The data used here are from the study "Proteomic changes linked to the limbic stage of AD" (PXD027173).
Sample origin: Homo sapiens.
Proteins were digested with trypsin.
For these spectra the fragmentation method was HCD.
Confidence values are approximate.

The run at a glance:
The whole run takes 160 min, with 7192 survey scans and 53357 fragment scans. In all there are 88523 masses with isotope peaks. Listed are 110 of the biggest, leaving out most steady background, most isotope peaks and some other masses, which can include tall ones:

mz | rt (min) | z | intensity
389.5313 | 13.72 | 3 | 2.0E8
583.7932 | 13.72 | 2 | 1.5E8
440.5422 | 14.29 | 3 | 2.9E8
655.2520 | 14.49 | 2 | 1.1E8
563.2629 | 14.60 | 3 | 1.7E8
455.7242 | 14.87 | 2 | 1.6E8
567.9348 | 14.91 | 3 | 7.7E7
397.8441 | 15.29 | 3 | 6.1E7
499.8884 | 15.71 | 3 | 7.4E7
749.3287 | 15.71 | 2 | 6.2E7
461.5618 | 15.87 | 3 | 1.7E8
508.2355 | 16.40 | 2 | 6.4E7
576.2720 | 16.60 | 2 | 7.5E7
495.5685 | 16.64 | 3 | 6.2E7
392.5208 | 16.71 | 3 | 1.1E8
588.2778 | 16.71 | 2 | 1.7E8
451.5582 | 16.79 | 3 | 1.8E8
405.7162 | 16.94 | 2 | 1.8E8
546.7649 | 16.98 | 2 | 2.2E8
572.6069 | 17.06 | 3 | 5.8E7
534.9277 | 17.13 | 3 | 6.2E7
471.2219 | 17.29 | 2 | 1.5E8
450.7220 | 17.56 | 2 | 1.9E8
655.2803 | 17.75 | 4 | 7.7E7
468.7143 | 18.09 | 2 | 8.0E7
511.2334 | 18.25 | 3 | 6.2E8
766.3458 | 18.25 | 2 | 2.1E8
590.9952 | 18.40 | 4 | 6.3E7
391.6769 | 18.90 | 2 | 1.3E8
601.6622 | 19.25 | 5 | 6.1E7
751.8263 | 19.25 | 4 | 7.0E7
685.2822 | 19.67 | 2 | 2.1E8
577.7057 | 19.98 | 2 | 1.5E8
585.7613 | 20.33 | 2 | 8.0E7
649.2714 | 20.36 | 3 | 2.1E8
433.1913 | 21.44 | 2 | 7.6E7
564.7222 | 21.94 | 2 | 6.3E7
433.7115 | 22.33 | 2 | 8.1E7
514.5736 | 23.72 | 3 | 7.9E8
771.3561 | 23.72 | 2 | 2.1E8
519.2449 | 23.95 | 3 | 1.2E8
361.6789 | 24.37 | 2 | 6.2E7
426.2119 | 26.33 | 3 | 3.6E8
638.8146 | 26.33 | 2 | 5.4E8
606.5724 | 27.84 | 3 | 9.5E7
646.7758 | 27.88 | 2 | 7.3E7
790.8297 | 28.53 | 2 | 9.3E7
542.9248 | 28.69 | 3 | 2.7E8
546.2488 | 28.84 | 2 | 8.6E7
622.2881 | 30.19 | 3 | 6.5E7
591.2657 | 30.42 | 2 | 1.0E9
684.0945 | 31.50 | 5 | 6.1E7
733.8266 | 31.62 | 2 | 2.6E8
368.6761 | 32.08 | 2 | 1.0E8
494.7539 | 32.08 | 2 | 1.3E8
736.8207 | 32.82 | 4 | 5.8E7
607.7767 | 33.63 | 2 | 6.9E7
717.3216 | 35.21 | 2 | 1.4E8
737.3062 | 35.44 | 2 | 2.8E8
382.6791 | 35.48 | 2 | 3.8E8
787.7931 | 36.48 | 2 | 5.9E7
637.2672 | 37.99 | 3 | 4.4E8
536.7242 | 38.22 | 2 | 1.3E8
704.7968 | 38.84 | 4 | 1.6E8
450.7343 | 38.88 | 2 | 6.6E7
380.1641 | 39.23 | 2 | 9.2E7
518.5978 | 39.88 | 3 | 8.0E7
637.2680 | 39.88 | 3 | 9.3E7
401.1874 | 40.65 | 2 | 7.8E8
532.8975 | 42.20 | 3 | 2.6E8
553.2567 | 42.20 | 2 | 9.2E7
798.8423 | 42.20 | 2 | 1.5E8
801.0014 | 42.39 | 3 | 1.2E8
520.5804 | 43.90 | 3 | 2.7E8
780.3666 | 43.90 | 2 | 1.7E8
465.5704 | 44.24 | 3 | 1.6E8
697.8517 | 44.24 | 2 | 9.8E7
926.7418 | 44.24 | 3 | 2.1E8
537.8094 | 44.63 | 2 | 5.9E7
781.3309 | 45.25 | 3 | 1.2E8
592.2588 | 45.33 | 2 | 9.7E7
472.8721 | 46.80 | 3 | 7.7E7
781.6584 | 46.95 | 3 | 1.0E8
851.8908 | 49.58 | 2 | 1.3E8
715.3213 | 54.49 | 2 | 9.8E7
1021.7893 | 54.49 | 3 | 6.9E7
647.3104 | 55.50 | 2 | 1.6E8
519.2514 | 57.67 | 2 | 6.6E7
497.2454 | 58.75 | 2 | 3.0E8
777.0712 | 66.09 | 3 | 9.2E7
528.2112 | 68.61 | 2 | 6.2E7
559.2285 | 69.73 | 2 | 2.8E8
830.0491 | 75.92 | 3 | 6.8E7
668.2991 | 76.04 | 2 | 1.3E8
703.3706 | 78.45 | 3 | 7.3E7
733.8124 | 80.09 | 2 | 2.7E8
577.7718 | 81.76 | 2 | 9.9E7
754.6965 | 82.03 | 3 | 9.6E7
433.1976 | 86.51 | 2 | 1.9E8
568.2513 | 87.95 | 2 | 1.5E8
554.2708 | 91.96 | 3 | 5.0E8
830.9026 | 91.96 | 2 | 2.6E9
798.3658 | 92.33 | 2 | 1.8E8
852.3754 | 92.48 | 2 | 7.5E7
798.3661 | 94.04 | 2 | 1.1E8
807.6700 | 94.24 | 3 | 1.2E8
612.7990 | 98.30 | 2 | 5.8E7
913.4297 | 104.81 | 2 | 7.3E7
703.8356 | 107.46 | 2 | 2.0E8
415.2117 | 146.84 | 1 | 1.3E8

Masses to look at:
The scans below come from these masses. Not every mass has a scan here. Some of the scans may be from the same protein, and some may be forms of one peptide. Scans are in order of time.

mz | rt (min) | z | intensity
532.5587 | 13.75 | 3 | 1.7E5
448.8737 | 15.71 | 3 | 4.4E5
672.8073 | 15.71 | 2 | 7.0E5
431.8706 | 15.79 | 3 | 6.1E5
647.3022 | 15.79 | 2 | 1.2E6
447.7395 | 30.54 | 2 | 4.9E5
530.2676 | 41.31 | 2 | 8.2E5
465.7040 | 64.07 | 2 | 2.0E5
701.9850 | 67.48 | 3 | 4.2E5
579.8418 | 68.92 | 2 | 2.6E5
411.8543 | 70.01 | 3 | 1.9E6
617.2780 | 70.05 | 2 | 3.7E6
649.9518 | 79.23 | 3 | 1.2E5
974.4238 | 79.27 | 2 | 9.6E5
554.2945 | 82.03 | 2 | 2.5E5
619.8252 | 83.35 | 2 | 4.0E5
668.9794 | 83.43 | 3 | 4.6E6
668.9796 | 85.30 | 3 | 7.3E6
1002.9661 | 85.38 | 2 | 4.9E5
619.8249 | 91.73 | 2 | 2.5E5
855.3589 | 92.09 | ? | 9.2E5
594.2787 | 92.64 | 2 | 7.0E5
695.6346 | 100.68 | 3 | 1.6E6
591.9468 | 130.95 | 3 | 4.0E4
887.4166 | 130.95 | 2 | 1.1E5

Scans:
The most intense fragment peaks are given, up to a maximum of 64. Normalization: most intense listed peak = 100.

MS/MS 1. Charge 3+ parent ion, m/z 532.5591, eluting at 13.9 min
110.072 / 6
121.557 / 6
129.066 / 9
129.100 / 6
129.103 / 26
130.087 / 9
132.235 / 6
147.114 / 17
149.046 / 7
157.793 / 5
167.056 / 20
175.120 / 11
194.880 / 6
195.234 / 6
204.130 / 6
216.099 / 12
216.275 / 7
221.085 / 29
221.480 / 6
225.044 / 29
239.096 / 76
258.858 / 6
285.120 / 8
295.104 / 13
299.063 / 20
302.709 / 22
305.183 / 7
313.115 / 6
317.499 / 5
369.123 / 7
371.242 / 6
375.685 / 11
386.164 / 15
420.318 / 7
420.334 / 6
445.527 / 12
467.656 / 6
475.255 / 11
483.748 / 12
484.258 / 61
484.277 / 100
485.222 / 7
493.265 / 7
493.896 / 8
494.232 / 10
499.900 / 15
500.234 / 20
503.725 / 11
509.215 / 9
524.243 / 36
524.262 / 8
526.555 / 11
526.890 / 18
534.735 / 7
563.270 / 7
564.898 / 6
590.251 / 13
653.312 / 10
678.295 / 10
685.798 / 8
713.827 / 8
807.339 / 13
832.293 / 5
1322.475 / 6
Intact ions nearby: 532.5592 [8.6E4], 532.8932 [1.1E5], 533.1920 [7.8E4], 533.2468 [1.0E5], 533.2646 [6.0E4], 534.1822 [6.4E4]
Explained peaks: -
Possible identities: unknown

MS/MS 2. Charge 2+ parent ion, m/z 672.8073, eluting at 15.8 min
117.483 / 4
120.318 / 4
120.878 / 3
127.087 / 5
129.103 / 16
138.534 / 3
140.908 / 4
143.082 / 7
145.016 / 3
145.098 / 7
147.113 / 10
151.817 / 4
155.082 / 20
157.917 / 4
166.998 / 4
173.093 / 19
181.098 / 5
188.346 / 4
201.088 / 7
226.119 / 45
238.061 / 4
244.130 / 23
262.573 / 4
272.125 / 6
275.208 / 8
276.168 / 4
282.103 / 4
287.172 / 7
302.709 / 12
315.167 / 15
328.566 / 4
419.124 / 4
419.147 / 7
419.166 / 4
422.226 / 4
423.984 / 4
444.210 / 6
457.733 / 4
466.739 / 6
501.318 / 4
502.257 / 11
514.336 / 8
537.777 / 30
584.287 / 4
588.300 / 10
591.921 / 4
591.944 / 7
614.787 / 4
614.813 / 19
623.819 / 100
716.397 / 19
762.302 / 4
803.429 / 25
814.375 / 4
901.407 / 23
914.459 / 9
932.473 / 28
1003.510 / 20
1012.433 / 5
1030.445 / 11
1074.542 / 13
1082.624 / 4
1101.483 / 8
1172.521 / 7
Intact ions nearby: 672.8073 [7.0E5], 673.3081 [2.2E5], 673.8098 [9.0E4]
Explained peaks:
ion	m/z
prec-H3PO4(2+)	623.819
b_3-H2O	226.119
y_11-H3PO4(2+)	537.777
y_9-H3PO4	932.473
y_8-H3PO4	803.429
y_8	901.407
b_3	244.130
y_10-H3PO4	1003.510
b_2-H2O	155.082
b_2	173.093
y_7-H3PO4	716.397
y_1-H2O	129.103
b_4	315.167
y_11-H3PO4	1074.542
y_9	1030.445
y_10-H3PO4(2+)	502.257
y_12-H3PO4(2+)	588.300
y_1	147.113
y_10	1101.483
y_5-H3PO4	514.336
y_2	275.208
internal-AA	143.082
a_2	145.098
internal-AE	201.088
y_11	1172.521
a_4	287.172
b_5	444.210
y_9-H3PO4(2+)	466.739
internal-AAE	272.125
y_9-H2O	1012.433
y_7	814.375
Possible identities:
  ATAAESSDGS[Phospho]IKK, probability 0.90
  ATAAESS[Phospho]DGSIKK, probability 0.05
The site of the modification is ambiguous.

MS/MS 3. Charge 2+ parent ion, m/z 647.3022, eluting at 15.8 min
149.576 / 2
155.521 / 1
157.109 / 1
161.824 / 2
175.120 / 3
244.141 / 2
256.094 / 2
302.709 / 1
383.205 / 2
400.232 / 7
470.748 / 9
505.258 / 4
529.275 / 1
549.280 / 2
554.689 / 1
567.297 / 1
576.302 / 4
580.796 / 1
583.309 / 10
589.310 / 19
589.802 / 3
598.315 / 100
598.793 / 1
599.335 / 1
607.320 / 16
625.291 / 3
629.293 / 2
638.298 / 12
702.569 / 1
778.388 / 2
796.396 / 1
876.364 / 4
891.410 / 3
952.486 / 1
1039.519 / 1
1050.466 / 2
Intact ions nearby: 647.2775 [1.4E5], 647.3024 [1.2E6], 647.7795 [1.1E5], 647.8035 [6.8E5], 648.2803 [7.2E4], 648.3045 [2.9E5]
Explained peaks:
ion	m/z
prec-H3PO4(2+)	598.315
prec-H2O(2+)	638.298
y_3	400.232
b_8-H2O	876.364
y_1	175.120
b_2	244.141
y_3-NH3	383.205
y_9	1050.466
y_10-H3PO4	1039.519
y_1-H2O	157.109
y_9-H3PO4	952.486
b_8-H3PO4	796.396
b_5	529.275
Possible identities:
  RSPTSS[Phospho]PTPQR, probability 0.80
  RSPTSSPT[Phospho]PQR, probability 0.15
The site of the modification is ambiguous.

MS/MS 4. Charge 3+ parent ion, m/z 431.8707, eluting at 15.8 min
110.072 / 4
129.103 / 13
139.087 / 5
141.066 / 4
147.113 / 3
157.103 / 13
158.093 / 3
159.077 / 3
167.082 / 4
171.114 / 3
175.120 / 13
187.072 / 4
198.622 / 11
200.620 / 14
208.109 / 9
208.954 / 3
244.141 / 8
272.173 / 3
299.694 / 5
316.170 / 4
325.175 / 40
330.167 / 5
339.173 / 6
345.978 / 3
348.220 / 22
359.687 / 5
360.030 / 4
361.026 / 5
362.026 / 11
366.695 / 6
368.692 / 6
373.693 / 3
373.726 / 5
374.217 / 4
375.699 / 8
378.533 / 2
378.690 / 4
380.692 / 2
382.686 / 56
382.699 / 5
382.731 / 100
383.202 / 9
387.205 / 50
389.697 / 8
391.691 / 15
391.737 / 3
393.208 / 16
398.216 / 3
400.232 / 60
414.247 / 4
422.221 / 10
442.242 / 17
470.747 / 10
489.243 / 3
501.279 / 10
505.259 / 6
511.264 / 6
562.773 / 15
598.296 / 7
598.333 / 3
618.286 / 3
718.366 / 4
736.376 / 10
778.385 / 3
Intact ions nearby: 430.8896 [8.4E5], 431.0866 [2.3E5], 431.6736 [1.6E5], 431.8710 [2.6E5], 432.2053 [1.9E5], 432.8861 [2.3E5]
Explained peaks:
ion	m/z
y_3	400.232
b_4	442.242
y_3(2+)	200.620
y_1	175.120
y_4	501.279
y_3-NH3	383.202
b_2	244.141
b_6-H3PO4	598.296
b_5-H3PO4	511.264
a_4	414.247
y_5	598.333
y_1-NH3	158.093
Possible identities:
  RSPTS[Phospho]SPTPQR, probability 0.75
  RSPTSS[Phospho]PTPQR, probability 0.20
The site of the modification is ambiguous.

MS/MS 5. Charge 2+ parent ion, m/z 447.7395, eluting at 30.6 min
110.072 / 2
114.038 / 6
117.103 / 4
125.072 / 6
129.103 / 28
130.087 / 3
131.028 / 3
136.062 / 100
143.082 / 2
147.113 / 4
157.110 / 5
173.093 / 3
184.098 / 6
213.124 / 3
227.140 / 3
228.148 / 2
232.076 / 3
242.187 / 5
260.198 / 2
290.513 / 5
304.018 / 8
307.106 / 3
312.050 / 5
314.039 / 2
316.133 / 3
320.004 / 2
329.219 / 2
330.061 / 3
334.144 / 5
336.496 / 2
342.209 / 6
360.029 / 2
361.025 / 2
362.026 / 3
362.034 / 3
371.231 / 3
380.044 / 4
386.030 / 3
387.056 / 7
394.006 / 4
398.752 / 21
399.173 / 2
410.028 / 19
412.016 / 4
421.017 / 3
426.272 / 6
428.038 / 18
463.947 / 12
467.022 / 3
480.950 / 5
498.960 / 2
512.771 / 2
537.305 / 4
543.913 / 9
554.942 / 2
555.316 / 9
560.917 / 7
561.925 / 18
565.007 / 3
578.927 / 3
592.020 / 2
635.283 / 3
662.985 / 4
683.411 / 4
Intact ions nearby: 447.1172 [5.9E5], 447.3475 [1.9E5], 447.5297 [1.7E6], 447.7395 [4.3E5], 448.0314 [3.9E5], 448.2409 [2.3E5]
Explained peaks:
ion	m/z
y_1-H2O	129.103
prec-H3PO4(2+)	398.752
y_5-H3PO4	555.316
y_4-H3PO4	426.272
y_6-H3PO4(2+)	342.209
b_2	242.187
b_5-H3PO4	537.305
y_6-H3PO4	683.411
y_1	147.113
y_1-NH3	130.087
b_5	635.283
b_3	371.231
y_2	260.198
y_3-H3PO4	329.219
Possible identities:
  LKEPS[Phospho]IK, probability 0.65
  LKEPS[Phospho]LK, probability 0.35
Mass alone cannot separate the I and L versions.

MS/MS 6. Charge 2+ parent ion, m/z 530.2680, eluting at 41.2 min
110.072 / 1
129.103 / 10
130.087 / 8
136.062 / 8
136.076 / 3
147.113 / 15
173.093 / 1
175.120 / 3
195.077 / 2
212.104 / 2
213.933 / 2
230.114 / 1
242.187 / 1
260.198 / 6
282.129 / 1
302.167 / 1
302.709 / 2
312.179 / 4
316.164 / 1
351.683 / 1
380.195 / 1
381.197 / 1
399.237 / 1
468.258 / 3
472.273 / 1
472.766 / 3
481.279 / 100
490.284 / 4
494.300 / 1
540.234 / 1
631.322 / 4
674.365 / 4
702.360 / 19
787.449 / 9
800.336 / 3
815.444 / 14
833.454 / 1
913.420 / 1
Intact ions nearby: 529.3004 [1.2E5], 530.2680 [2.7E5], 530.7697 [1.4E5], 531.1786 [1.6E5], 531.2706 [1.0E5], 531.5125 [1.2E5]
Explained peaks:
ion	m/z
prec-H3PO4(2+)	481.279
b_6-H3PO4	702.360
y_1	147.113
b_7-H3PO4	815.444
y_1-H2O	129.103
y_1-NH3	130.087
y_2	260.198
b_5-H3PO4	631.322
b_4-H3PO4	468.258
b_6	800.336
immonium Y	136.076
b_6-H3PO4(2+)	351.683
b_7	913.420
y_4	494.300
b_3	399.237
b_5-H3PO4(2+)	316.164
y_2-H2O	242.187
Possible identities:
  REIS[Phospho]YAIK, probability 0.99

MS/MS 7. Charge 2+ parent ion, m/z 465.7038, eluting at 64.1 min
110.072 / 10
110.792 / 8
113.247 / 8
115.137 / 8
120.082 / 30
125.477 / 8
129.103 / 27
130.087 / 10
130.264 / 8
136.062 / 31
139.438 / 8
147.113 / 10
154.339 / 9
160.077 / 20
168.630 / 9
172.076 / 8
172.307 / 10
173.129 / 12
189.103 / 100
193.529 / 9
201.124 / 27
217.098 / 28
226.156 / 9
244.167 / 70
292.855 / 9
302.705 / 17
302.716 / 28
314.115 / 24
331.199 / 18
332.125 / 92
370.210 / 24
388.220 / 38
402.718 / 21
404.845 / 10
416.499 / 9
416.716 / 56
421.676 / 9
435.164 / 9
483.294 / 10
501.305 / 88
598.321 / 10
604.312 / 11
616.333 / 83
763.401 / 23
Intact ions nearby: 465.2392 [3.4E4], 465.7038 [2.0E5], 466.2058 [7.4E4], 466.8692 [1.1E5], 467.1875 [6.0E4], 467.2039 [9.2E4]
Explained peaks:
ion	m/z
b_3-H3PO4	332.125
y_5	501.305
y_6	616.333
y_2	244.167
prec-H3PO4(2+)	416.716
y_4	388.220
immonium F	120.082
b_2-H3PO4	217.098
y_1-H2O	129.103
y_4-H2O	370.210
y_7	763.401
y_3	331.199
y_5-H2O	483.294
y_6-H2O	598.321
y_1	147.113
y_1-NH3	130.087
y_2-H2O	226.156
Possible identities:
  S[Phospho]FDLGSPK, probability 0.99

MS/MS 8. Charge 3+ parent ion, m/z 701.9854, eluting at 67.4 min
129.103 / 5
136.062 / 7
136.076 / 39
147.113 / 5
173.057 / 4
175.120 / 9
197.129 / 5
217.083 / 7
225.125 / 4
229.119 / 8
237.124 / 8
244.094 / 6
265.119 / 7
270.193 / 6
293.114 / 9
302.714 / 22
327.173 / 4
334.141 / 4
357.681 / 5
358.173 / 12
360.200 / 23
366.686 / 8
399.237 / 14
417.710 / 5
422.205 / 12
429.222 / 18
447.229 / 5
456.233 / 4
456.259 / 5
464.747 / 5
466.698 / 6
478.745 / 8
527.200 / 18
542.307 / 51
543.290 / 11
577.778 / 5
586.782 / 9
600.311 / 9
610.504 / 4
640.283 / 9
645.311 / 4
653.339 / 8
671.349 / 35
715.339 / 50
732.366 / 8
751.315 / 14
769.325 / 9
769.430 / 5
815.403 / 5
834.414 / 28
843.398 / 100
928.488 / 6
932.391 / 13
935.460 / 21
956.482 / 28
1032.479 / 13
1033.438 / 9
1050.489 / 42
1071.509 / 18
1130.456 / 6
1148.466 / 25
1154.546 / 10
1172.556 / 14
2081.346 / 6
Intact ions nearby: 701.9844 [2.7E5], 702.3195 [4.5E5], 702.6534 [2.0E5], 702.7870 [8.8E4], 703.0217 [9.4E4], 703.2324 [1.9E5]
Explained peaks:
ion	m/z
b_8	843.398
y_6-H3PO4	542.307
b_7	715.339
y_10-H3PO4	1050.489
immonium Y	136.076
y_7-H3PO4	671.349
b_9	956.482
y_8-H3PO4	834.414
y_10	1148.466
y_4	360.200
y_9-H3PO4	935.460
y_5	527.200
y_5-H3PO4	429.222
b_10	1071.509
b_11	1172.556
y_7-H2O	751.315
b_3	399.237
y_8	932.391
b_8(2+)	422.205
b_7(2+)	358.173
b_5	543.290
b_11-H2O	1154.546
internal-YE	293.114
y_7	769.325
b_11(2+)	586.782
y_1	175.120
y_6	640.283
b_6	600.311
y_9	1033.438
internal-TY-CO	237.124
internal-ID	229.119
b_9(2+)	478.745
internal-DT	217.083
internal-TY	265.119
b_2	270.193
y_10-H2O	1130.456
y_8(2+)	466.698
internal-DQ	244.094
a_9	928.488
a_8	815.403
b_4	456.259
y_8-H3PO4(2+)	417.710
b_11-H2O(2+)	577.778
internal-GD	173.057
Possible identities:
  RIEGSGDQIDTYELS[Phospho]GGAR, probability 0.99

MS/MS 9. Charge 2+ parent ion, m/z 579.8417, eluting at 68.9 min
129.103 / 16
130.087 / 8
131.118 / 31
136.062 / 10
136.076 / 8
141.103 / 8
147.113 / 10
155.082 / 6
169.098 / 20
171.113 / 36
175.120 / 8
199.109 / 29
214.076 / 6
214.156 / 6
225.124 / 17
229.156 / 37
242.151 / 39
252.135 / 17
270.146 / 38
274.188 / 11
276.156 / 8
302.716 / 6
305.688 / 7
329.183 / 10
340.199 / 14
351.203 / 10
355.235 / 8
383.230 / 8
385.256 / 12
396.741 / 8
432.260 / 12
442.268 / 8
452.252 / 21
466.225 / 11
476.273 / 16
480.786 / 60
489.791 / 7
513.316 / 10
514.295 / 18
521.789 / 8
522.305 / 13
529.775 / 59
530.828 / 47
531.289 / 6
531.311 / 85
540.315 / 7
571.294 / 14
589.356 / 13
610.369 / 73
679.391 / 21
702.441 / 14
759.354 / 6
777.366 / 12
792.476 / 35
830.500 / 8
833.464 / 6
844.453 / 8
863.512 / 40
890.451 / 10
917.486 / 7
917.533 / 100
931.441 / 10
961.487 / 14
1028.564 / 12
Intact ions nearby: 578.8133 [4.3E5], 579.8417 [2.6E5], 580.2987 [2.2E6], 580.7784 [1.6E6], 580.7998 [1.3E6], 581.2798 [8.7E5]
Explained peaks:
ion	m/z
y_8	917.533
b_2	242.151
y_9-H2O(2+)	514.295
b_2-NH3	225.124
y_4	476.273
y_1-H2O	129.103
y_6	702.441
y_5	589.356
y_9-NH3	1028.564
b_3	329.183
y_1	147.113
y_7	830.500
y_2	276.156
y_1-NH3	130.087
internal-QLL	355.235
internal-SQLL	442.268
a_2	214.156
Possible identities:
  LQSQLLSIEK, probability 0.65
  LQSQLLSLEK, probability 0.35
Mass alone cannot separate the I and L versions.

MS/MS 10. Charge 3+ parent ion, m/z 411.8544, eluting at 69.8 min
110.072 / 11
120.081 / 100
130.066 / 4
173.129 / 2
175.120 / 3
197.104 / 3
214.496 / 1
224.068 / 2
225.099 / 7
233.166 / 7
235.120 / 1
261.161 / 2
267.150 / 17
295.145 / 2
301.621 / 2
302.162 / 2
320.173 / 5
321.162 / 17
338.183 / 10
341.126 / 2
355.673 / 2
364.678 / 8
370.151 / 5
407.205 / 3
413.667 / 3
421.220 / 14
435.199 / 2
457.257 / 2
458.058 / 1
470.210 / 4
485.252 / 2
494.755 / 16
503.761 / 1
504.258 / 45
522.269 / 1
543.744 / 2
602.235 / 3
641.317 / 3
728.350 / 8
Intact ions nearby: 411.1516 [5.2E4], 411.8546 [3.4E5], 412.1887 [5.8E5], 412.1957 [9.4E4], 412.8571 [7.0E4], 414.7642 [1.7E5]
Explained peaks:
ion	m/z
immonium F	120.081
y_4-H3PO4	504.258
a_2	267.150
y_5-H3PO4(2+)	321.162
y_8-H3PO4(2+)	494.755
y_7-H3PO4(2+)	421.220
immonium H	110.072
y_2	338.183
y_6-H3PO4(2+)	364.678
y_6-H3PO4	728.350
internal-FL-CO	233.166
internal-SH	225.099
y_2-H2O	320.173
y_5(2+)	370.151
y_7(2+)	470.210
y_4	602.235
internal-SH-CO	197.104
y_1	175.120
y_5-H3PO4	641.317
y_3-H3PO4	407.205
y_6(2+)	413.667
y_4(2+)	301.621
internal-FL	261.161
y_8(2+)	543.744
b_2	295.145
internal-FLSH	485.252
internal-HP	235.120
Possible identities:
  FFLSHPS[Phospho]YR, probability 0.99

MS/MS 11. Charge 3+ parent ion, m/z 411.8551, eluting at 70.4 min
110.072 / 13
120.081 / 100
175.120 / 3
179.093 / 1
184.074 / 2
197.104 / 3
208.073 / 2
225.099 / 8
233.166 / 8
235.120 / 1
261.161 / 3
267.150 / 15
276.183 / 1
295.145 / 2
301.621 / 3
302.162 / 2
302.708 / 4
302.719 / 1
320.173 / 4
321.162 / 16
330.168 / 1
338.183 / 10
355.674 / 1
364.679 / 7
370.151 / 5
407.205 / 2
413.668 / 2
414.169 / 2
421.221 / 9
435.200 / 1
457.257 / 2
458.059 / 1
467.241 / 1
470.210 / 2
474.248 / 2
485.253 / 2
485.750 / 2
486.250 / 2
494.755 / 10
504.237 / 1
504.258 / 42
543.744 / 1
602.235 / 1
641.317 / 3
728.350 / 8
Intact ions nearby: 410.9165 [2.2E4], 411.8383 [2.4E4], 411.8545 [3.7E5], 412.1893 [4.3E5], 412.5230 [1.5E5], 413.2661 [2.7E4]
The same precursor as scan 10. Shared peaks include scan 10's y_1, y_2, y_4, y_4(2+), y_5(2+), y_6(2+), y_7(2+) and y_8(2+).
Explained peaks:
ion	m/z
immonium F	120.081
y_4-H3PO4	504.258
y_5-H3PO4(2+)	321.162
a_2	267.150
immonium H	110.072
y_2	338.183
y_8-H3PO4(2+)	494.755
y_7-H3PO4(2+)	421.221
internal-SH	225.099
y_6-H3PO4	728.350
internal-FL-CO	233.166
y_6-H3PO4(2+)	364.679
y_5(2+)	370.151
y_2-H2O	320.173
y_4(2+)	301.621
internal-SH-CO	197.104
y_1	175.120
y_5-H3PO4	641.317
internal-FL	261.161
b_2	295.145
y_6(2+)+i	414.169
y_6(2+)	413.668
y_3-H3PO4	407.205
y_7(2+)	470.210
internal-FLSH	485.253
y_8(2+)	543.744
internal-HP	235.120
y_4	602.235
Possible identities:
  FFLSHPS[Phospho]YR, probability 0.99

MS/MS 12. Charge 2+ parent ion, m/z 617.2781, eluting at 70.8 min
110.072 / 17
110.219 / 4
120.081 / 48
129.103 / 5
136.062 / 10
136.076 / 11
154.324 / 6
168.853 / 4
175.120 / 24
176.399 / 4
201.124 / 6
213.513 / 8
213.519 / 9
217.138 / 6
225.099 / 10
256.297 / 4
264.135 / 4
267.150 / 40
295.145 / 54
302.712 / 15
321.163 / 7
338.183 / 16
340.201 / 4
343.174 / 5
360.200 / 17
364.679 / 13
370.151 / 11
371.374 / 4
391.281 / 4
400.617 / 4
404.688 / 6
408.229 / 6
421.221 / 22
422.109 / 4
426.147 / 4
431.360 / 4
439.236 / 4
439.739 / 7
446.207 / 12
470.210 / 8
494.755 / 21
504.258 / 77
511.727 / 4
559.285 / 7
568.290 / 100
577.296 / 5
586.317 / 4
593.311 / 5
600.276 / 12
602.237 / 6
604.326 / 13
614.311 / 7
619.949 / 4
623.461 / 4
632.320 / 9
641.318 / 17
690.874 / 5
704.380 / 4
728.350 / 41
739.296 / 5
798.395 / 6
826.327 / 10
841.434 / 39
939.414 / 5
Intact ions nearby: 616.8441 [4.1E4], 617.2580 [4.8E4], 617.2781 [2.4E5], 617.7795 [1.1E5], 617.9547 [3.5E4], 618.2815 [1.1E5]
Same neutral mass as scan 10, at another charge. Shared peaks include that scan's b_2, y_1, y_2, y_4, y_5(2+) and y_7(2+).
Explained peaks:
ion	m/z
prec-H3PO4(2+)	568.290
y_4-H3PO4	504.258
b_2	295.145
immonium F	120.081
y_6-H3PO4	728.350
a_2	267.150
y_7-H3PO4	841.434
y_1	175.120
y_7-H3PO4(2+)	421.221
y_8-H3PO4(2+)	494.755
y_5-H3PO4	641.318
immonium H	110.072
y_2	338.183
y_6-H3PO4(2+)	364.679
a_5	604.326
immonium Y	136.076
y_5(2+)	370.151
internal-SH	225.099
y_6	826.327
b_5	632.320
y_7(2+)	470.210
y_5-H3PO4(2+)	321.163
b_5-H2O	614.311
b_7-H3PO4	798.395
y_4	602.237
internal-LS	201.124
b_3	408.229
y_7	939.414
y_5	739.296
Possible identities:
  FFLSHPS[Phospho]YR, probability 0.99

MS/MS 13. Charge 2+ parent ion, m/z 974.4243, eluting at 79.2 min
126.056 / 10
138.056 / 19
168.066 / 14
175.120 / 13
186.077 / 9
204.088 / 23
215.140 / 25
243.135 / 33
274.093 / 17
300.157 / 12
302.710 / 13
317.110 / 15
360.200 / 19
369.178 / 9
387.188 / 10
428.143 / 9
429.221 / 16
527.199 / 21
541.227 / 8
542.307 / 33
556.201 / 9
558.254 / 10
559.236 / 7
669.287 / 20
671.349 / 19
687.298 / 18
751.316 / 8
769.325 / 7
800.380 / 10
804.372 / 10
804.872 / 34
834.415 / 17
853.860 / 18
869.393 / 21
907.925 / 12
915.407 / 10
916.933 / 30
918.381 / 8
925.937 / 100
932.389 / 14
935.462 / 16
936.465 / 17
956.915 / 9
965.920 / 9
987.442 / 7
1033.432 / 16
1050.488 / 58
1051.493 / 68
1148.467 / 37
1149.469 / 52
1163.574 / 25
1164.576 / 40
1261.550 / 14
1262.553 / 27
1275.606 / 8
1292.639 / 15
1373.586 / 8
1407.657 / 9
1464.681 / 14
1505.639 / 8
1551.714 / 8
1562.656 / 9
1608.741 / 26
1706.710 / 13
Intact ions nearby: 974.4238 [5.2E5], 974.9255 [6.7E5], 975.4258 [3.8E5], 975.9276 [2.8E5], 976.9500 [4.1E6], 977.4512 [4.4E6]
Against scan 8, the neutral mass is about 156.10 Da lighter. The peaks in common include that scan's y_1, y_4, y_5, y_7, y_8, y_9 and y_10. Moved by the same mass: scan 8's b_3 to 243.135 (b_2 here), b_4 to 300.157 (b_3 here), b_5 to 387.188 (b_4 here), b_7 to 559.236 (b_6 here), b_8 to 687.298 (b_7 here).
Explained peaks:
ion	m/z
y_10-H3PO4+i	1051.493
y_10-H3PO4	1050.488
y_10	1148.467
b_2	243.135
y_6-H3PO4	542.307
a_2	215.140
y_11-H3PO4	1163.574
y_5	527.199
b_7-H2O	669.287
y_4	360.200
y_7-H3PO4	671.349
b_7	687.298
y_8-H3PO4	834.415
y_9-H3PO4+i	936.465
y_5-H3PO4	429.221
y_9	1033.432
y_9-H3PO4	935.462
internal-GSGD	317.110
y_8	932.389
y_11	1261.550
y_1	175.120
b_3	300.157
b_8	800.380
b_9	915.407
b_4	387.188
y_16-H3PO4(2+)	804.372
b_4-H2O	369.178
y_7-H2O	751.316
b_6-H2O	541.227
b_6	559.236
y_7	769.325
Possible identities:
  IEGSGDQIDTYELS[Phospho]GGAR, probability 0.99

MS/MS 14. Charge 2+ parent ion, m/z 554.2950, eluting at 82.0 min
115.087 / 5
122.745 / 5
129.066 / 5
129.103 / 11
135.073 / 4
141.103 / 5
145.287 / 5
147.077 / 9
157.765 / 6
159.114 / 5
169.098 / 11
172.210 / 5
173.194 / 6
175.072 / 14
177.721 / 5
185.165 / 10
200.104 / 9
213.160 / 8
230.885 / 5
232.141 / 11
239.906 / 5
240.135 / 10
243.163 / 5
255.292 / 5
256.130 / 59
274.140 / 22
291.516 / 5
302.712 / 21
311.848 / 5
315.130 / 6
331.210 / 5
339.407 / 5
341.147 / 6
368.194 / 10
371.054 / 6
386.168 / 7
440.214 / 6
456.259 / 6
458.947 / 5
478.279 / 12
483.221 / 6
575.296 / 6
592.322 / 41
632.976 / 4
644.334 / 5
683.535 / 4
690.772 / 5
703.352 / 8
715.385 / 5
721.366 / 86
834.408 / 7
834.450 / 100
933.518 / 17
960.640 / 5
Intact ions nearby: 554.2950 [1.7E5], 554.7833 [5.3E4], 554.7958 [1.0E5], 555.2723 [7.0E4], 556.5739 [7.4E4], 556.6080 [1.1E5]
Explained peaks:
ion	m/z
y_7	834.450
y_6	721.366
b_3-H2O	256.130
y_5	592.322
b_3	274.140
y_8	933.518
b_2	175.072
y_4	478.279
y_2	232.141
internal-VL-CO	185.165
a_2	147.077
y_6-H2O	703.352
internal-VL	213.160
y_5-NH3	575.296
y_3	331.210
Possible identities:
  SSVLENFVGR, probability 0.99

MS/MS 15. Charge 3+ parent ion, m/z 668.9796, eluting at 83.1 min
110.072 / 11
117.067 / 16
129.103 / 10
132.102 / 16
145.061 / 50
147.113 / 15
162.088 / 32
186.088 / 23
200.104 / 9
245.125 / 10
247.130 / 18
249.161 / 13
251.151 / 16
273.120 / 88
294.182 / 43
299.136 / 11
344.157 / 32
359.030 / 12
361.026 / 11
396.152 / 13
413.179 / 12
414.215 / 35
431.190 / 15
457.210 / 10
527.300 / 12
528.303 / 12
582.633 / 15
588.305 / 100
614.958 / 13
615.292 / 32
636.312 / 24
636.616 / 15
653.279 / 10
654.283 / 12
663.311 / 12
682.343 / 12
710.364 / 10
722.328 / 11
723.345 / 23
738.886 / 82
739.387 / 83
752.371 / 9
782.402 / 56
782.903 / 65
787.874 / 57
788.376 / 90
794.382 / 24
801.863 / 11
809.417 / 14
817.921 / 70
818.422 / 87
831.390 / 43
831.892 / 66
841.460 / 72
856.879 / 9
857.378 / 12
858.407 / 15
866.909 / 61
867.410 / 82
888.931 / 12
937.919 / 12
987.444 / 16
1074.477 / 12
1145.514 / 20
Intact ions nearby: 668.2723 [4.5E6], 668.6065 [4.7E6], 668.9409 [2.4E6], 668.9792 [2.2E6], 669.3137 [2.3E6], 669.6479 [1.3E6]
Explained peaks:
ion	m/z
y_5	588.305
y_13(2+)+i	788.376
b_3	273.120
y_15-H3PO4(2+)+i	818.422
y_13-H3PO4(2+)+i	739.387
y_13-H3PO4(2+)	738.886
y_15(2+)+i	867.410
y_7	841.460
y_15-H3PO4(2+)	817.921
y_14(2+)+i	831.892
y_14-H3PO4(2+)+i	782.903
y_15(2+)	866.909
y_13(2+)	787.874
y_14-H3PO4(2+)	782.402
b_2	145.061
y_14(2+)	831.390
b_4	344.157
internal-GQ	186.088
y_2	247.130
a_2	117.067
y_1	132.102
b_5	431.190
b_5-H2O	413.179
a_3	245.125
internal-PRPPFD	710.364
internal-PPFD	457.210
internal-QA	200.104
Possible identities:
  SGQASPSRPES[Phospho]PRPPFDL, probability 0.80
  SGQASPS[Phospho]RPESPRPPFDL, probability 0.10
The site of the modification is ambiguous.

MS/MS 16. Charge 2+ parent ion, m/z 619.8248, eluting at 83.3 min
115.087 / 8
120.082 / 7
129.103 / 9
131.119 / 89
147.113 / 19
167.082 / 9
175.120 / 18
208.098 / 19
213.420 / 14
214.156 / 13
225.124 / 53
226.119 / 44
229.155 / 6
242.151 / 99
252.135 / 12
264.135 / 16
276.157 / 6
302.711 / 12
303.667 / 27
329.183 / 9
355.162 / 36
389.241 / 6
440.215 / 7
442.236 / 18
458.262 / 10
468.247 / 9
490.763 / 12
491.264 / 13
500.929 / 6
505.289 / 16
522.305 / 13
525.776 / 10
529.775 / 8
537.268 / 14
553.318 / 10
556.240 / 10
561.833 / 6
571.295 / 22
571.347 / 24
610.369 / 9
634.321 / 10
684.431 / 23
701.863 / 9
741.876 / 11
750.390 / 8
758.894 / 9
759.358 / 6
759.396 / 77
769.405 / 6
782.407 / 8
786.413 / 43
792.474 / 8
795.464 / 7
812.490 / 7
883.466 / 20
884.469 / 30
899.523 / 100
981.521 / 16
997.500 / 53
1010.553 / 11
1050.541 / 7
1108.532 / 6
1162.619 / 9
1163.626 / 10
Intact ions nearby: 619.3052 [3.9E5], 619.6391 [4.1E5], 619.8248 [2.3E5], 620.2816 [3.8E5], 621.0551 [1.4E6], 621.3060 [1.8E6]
Explained peaks:
ion	m/z
y_8-H3PO4	899.523
b_2	242.151
y_8	997.500
b_2-NH3	225.124
y_5-H3PO4	571.347
y_6-H3PO4	684.431
y_1	147.113
a_2	214.156
y_4-H3PO4	458.262
y_4	556.240
b_3	329.183
y_1-H2O	129.103
y_6	782.407
y_7-H3PO4	812.490
b_4-NH3	440.215
y_9-NH3	1108.532
y_3	389.241
y_2	276.157
Possible identities:
  LQSQLLS[Phospho]IEK, probability 0.65
  LQSQLLS[Phospho]LEK, probability 0.35
Mass alone cannot separate the I and L versions.

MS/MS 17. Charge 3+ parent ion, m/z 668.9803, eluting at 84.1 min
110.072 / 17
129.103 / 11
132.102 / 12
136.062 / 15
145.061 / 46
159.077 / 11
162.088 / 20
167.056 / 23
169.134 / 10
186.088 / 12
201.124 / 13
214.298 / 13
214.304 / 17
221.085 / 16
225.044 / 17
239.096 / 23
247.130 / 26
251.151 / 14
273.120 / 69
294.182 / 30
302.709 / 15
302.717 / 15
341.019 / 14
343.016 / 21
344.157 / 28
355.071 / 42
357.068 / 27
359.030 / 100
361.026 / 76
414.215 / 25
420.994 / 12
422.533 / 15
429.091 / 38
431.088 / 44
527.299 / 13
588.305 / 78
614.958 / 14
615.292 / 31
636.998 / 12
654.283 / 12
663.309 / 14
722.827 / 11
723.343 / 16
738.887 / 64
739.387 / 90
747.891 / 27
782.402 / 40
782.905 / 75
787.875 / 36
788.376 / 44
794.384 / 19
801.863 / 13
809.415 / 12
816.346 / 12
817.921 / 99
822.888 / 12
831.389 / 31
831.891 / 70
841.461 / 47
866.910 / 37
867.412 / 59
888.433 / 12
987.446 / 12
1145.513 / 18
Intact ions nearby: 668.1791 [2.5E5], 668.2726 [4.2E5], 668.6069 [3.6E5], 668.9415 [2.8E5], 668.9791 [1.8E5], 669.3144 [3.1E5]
Explained peaks:
ion	m/z
y_15-H3PO4(2+)	817.921
y_13-H3PO4(2+)+i	739.387
y_5	588.305
b_3	273.120
y_13-H3PO4(2+)	738.887
y_15(2+)+i	867.412
y_7	841.461
b_2	145.061
y_13(2+)+i	788.376
y_14-H3PO4(2+)	782.402
y_15(2+)	866.910
y_13(2+)	787.875
y_14(2+)	831.389
b_4	344.157
y_2	247.130
prec-NH3(3+)	663.309
b_17-H3PO4(2+)	888.433
y_1	132.102
Possible identities:
  SGQASPSRPES[Phospho]PRPPFDL, probability 0.80
  SGQASPS[Phospho]RPESPRPPFDL, probability 0.10
The site of the modification is ambiguous.

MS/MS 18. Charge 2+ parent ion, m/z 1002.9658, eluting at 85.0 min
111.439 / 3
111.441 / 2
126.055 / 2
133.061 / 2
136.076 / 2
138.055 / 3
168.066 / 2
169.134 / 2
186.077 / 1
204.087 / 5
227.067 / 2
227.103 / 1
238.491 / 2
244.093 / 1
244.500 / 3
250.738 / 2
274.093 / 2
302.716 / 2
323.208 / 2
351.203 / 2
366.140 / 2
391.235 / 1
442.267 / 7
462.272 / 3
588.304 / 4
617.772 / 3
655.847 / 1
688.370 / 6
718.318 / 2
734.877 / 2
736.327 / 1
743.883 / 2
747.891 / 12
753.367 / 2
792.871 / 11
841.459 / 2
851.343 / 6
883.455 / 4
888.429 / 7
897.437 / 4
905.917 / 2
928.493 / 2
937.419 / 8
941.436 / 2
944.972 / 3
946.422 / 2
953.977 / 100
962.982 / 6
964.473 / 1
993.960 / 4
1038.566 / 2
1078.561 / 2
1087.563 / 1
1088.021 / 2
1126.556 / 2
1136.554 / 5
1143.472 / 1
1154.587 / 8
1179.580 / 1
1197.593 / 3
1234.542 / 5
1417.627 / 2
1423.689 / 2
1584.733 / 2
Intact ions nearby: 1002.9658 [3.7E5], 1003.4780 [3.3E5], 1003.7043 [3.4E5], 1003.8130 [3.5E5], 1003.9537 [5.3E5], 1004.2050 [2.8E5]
Explained peaks:
ion	m/z
prec-H3PO4(2+)	953.977
y_13(2+)	747.891
b_17(2+)	937.419
y_10	1154.587
b_17-H3PO4(2+)	888.429
b_8	851.343
y_5	588.304
prec-H2O(2+)	993.960
b_13	1417.627
y_8	928.493
b_8-H3PO4	753.367
y_7	841.459
y_11(2+)	655.847
internal-PE	227.103
Possible identities:
  SGQAS[Phospho]PSRPESPRPPFDL, probability 0.60
  S[Phospho]GQASPSRPESPRPPFDL, probability 0.30
The site of the modification is ambiguous.

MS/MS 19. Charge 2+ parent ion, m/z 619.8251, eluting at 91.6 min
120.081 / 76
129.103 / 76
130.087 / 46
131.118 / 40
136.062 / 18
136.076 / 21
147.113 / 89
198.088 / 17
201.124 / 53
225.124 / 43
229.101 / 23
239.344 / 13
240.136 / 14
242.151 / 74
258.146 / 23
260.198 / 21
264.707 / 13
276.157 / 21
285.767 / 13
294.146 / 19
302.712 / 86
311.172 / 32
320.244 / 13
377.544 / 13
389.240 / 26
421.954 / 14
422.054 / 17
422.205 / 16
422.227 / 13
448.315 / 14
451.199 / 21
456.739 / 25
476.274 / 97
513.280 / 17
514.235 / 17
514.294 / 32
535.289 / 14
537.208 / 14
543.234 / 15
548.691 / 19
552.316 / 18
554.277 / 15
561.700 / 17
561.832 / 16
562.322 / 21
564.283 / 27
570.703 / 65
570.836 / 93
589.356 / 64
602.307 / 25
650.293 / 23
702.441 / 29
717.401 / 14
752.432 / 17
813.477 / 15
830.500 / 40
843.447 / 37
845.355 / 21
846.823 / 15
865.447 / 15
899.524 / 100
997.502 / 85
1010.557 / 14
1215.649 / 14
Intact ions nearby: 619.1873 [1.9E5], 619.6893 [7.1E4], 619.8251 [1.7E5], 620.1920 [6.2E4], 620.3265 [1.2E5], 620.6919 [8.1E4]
Explained peaks:
ion	m/z
y_8-H3PO4	899.524
y_4	476.274
prec-H3PO4(2+)	570.836
y_1	147.113
y_8	997.502
y_1-H2O	129.103
b_2	242.151
y_5	589.356
internal-LS	201.124
y_1-NH3	130.087
b_2-NH3	225.124
y_7	830.500
b_3-H3PO4	311.172
y_9-H3PO4(2+)	514.294
y_6	702.441
y_3	389.240
y_2-H2O	258.146
b_5	650.293
y_2	276.157
b_5-H3PO4	552.316
b_7-H3PO4	752.432
y_7-NH3	813.477
y_9-H2O(2+)	554.277
b_4	537.208
Possible identities:
  LQS[Phospho]QLLSIEK, probability 0.65
  LQS[Phospho]QLLSLEK, probability 0.35
Mass alone cannot separate the I and L versions.

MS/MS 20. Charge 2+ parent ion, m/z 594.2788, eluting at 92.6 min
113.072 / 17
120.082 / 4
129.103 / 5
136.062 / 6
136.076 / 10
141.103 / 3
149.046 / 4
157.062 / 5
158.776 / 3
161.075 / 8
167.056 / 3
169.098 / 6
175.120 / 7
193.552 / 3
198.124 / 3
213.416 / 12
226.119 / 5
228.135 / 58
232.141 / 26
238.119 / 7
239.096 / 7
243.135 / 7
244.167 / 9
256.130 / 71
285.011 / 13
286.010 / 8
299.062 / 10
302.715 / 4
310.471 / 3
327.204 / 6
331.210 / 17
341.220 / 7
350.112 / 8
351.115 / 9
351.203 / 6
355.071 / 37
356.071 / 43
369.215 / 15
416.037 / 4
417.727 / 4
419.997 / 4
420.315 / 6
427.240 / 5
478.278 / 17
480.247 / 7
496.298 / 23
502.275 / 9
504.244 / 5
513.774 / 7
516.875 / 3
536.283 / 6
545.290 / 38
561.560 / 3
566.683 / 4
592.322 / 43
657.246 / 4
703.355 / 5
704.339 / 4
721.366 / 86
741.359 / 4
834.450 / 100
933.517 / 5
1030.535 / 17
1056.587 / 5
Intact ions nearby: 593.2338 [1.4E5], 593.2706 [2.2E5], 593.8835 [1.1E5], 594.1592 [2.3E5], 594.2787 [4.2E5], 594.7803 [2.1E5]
Relative to scan 14, this peptide measures about 79.97 Da heavier. Recurring here: that scan's y_2, y_3, y_4, y_5, y_6, y_7 and y_8.
Explained peaks:
ion	m/z
y_7	834.450
y_6	721.366
b_3-H3PO4	256.130
y_5	592.322
prec-H3PO4(2+)	545.290
y_2	232.141
y_4	478.278
y_3	331.210
b_4-H3PO4	369.215
y_1	175.120
internal-LE	243.135
b_2-H3PO4	157.062
internal-LENF	504.244
y_6-H2O	703.355
y_8	933.517
y_6-NH3	704.339
immonium F	120.082
y_7(2+)	417.727
Possible identities:
  SS[Phospho]VLENFVGR, probability 0.80
  S[Phospho]SVLENFVGR, probability 0.20
The site of the modification is ambiguous.

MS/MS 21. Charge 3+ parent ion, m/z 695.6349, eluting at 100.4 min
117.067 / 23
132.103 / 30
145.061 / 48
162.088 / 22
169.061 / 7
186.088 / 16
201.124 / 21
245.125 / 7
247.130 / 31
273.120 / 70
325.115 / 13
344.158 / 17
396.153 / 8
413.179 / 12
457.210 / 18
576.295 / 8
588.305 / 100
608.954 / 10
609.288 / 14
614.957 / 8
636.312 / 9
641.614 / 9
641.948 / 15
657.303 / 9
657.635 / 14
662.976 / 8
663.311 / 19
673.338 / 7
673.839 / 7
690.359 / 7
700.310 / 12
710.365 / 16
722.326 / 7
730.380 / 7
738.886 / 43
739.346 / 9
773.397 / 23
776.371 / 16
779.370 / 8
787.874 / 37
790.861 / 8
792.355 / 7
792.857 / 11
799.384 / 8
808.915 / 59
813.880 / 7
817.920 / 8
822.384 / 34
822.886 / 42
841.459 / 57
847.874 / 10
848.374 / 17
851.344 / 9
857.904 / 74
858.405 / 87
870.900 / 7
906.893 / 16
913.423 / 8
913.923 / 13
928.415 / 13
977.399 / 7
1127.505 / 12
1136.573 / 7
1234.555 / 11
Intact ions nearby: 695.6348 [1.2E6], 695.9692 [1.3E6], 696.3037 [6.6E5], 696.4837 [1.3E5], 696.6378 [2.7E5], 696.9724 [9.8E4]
Explained peaks:
ion	m/z
y_5	588.305
y_15-H3PO4(2+)+i	858.405
y_15-H3PO4(2+)	857.904
b_3	273.120
y_7	841.459
b_2	145.061
y_13-H3PO4(2+)	738.886
y_14-H3PO4(2+)+i	822.886
y_13(2+)	787.874
y_14-H3PO4(2+)	822.384
y_2	247.130
y_1	132.103
a_2	117.067
prec-H3PO4(3+)+i	663.311
internal-PPFD	457.210
b_4	344.158
internal-PRPPFD	710.365
y_15(2+)	906.893
internal-GQ	186.088
b_17-H3PO4(2+)	928.415
b_5-H3PO4	413.179
b_13-H3PO4(2+)	700.310
y_10	1234.555
y_12(2+)	739.346
b_8	851.344
prec-H3PO4(3+)	662.976
y_10-H3PO4	1136.573
a_3	245.125
b_16-H3PO4(2+)	870.900
y_12-H3PO4(2+)	690.359
b_17(2+)	977.399
Possible identities:
  SGQAS[Phospho]PSRPES[Phospho]PRPPFDL, probability 0.99

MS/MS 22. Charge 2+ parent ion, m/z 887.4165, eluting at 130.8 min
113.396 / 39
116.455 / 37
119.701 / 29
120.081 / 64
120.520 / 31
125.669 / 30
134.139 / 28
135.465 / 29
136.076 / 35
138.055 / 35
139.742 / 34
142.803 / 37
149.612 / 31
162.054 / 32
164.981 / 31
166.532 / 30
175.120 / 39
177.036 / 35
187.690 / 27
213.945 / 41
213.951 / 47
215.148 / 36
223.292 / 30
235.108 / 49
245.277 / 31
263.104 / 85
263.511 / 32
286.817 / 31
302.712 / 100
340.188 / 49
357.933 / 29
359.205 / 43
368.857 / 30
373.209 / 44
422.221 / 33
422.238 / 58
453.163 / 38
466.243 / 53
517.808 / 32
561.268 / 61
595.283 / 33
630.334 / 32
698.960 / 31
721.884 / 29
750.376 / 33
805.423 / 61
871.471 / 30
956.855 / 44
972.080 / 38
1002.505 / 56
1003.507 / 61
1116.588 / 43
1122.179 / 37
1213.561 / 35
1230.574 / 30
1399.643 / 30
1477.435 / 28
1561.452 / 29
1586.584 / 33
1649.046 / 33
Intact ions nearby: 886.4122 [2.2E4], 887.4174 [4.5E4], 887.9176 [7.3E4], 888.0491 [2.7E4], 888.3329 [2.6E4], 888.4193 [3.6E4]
Explained peaks:
ion	m/z
b_2	263.104
immonium F	120.081
b_5	561.268
y_8-H3PO4+i	1003.507
y_6	805.423
y_8-H3PO4	1002.505
y_3	466.243
a_2	235.108
internal-PIE	340.188
y_1	175.120
y_9	1213.561
immonium Y	136.076
y_4	595.283
Possible identities:
  DFLNALQS[Phospho]PIEYQR, probability 0.99

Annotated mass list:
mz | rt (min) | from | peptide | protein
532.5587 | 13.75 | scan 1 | unassigned | -
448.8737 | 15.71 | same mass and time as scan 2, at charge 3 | ATAAESSDGS[Phospho]IKK (site uncertain) | KALRN
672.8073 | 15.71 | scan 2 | ATAAESSDGS[Phospho]IKK (site uncertain) | KALRN
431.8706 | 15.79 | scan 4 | RSPTS[Phospho]SPTPQR (site uncertain) | DNM1
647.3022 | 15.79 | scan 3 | RSPTSS[Phospho]PTPQR (site uncertain) | DNM1
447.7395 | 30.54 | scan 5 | LKEPS[Phospho]IK (I or L uncertain) | a variant or close relative of DNM1
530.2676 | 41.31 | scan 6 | REIS[Phospho]YAIK | DNM1 (or a close relative)
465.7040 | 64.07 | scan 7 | S[Phospho]FDLGSPK | KALRN
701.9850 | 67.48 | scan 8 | RIEGSGDQIDTYELS[Phospho]GGAR | DNM1
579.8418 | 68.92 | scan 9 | LQSQLLSIEK (I or L uncertain) | DNM1 (or a close relative)
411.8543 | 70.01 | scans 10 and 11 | FFLSHPS[Phospho]YR | DNM1
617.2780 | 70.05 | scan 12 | FFLSHPS[Phospho]YR | DNM1
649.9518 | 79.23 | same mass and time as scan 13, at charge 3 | IEGSGDQIDTYELS[Phospho]GGAR | DNM1
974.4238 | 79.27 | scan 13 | IEGSGDQIDTYELS[Phospho]GGAR | DNM1
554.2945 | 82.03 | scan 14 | SSVLENFVGR | DNM1 (or a close relative)
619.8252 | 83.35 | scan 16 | LQSQLLS[Phospho]IEK (I or L uncertain) | DNM1 (or a close relative)
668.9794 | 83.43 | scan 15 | SGQASPSRPES[Phospho]PRPPFDL (site uncertain) | DNM1
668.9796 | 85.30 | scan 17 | SGQASPSRPES[Phospho]PRPPFDL (site uncertain) | DNM1
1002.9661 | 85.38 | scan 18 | SGQAS[Phospho]PSRPESPRPPFDL (site uncertain) | DNM1
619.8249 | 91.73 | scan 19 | LQS[Phospho]QLLSIEK (I or L uncertain) | DNM1 (or a close relative)
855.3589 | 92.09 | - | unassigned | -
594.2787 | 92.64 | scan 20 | SS[Phospho]VLENFVGR (site uncertain) | DNM1 (or a close relative)
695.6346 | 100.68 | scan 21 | SGQAS[Phospho]PSRPES[Phospho]PRPPFDL | DNM1
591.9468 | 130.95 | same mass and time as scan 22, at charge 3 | DFLNALQS[Phospho]PIEYQR | KALRN (or a close relative)
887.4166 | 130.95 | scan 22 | DFLNALQS[Phospho]PIEYQR | KALRN (or a close relative)

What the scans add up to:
- Scans 2, 7 and 22: 3 peptides of Kalirin (KALRN, O60229). These scans cover residues 1799-1806, 2230-2243 and 2387-2399 of its 2986 residues. 1 of the peptides could also come from a close relative.
- Scans 3, 4, 5, 6, 8, 9, 10, 11, 12, 13, 14, 15, 16, 17, 18, 19, 20 and 21: 9 peptides of Dynamin-1 (DNM1, Q05193) or of its close relatives.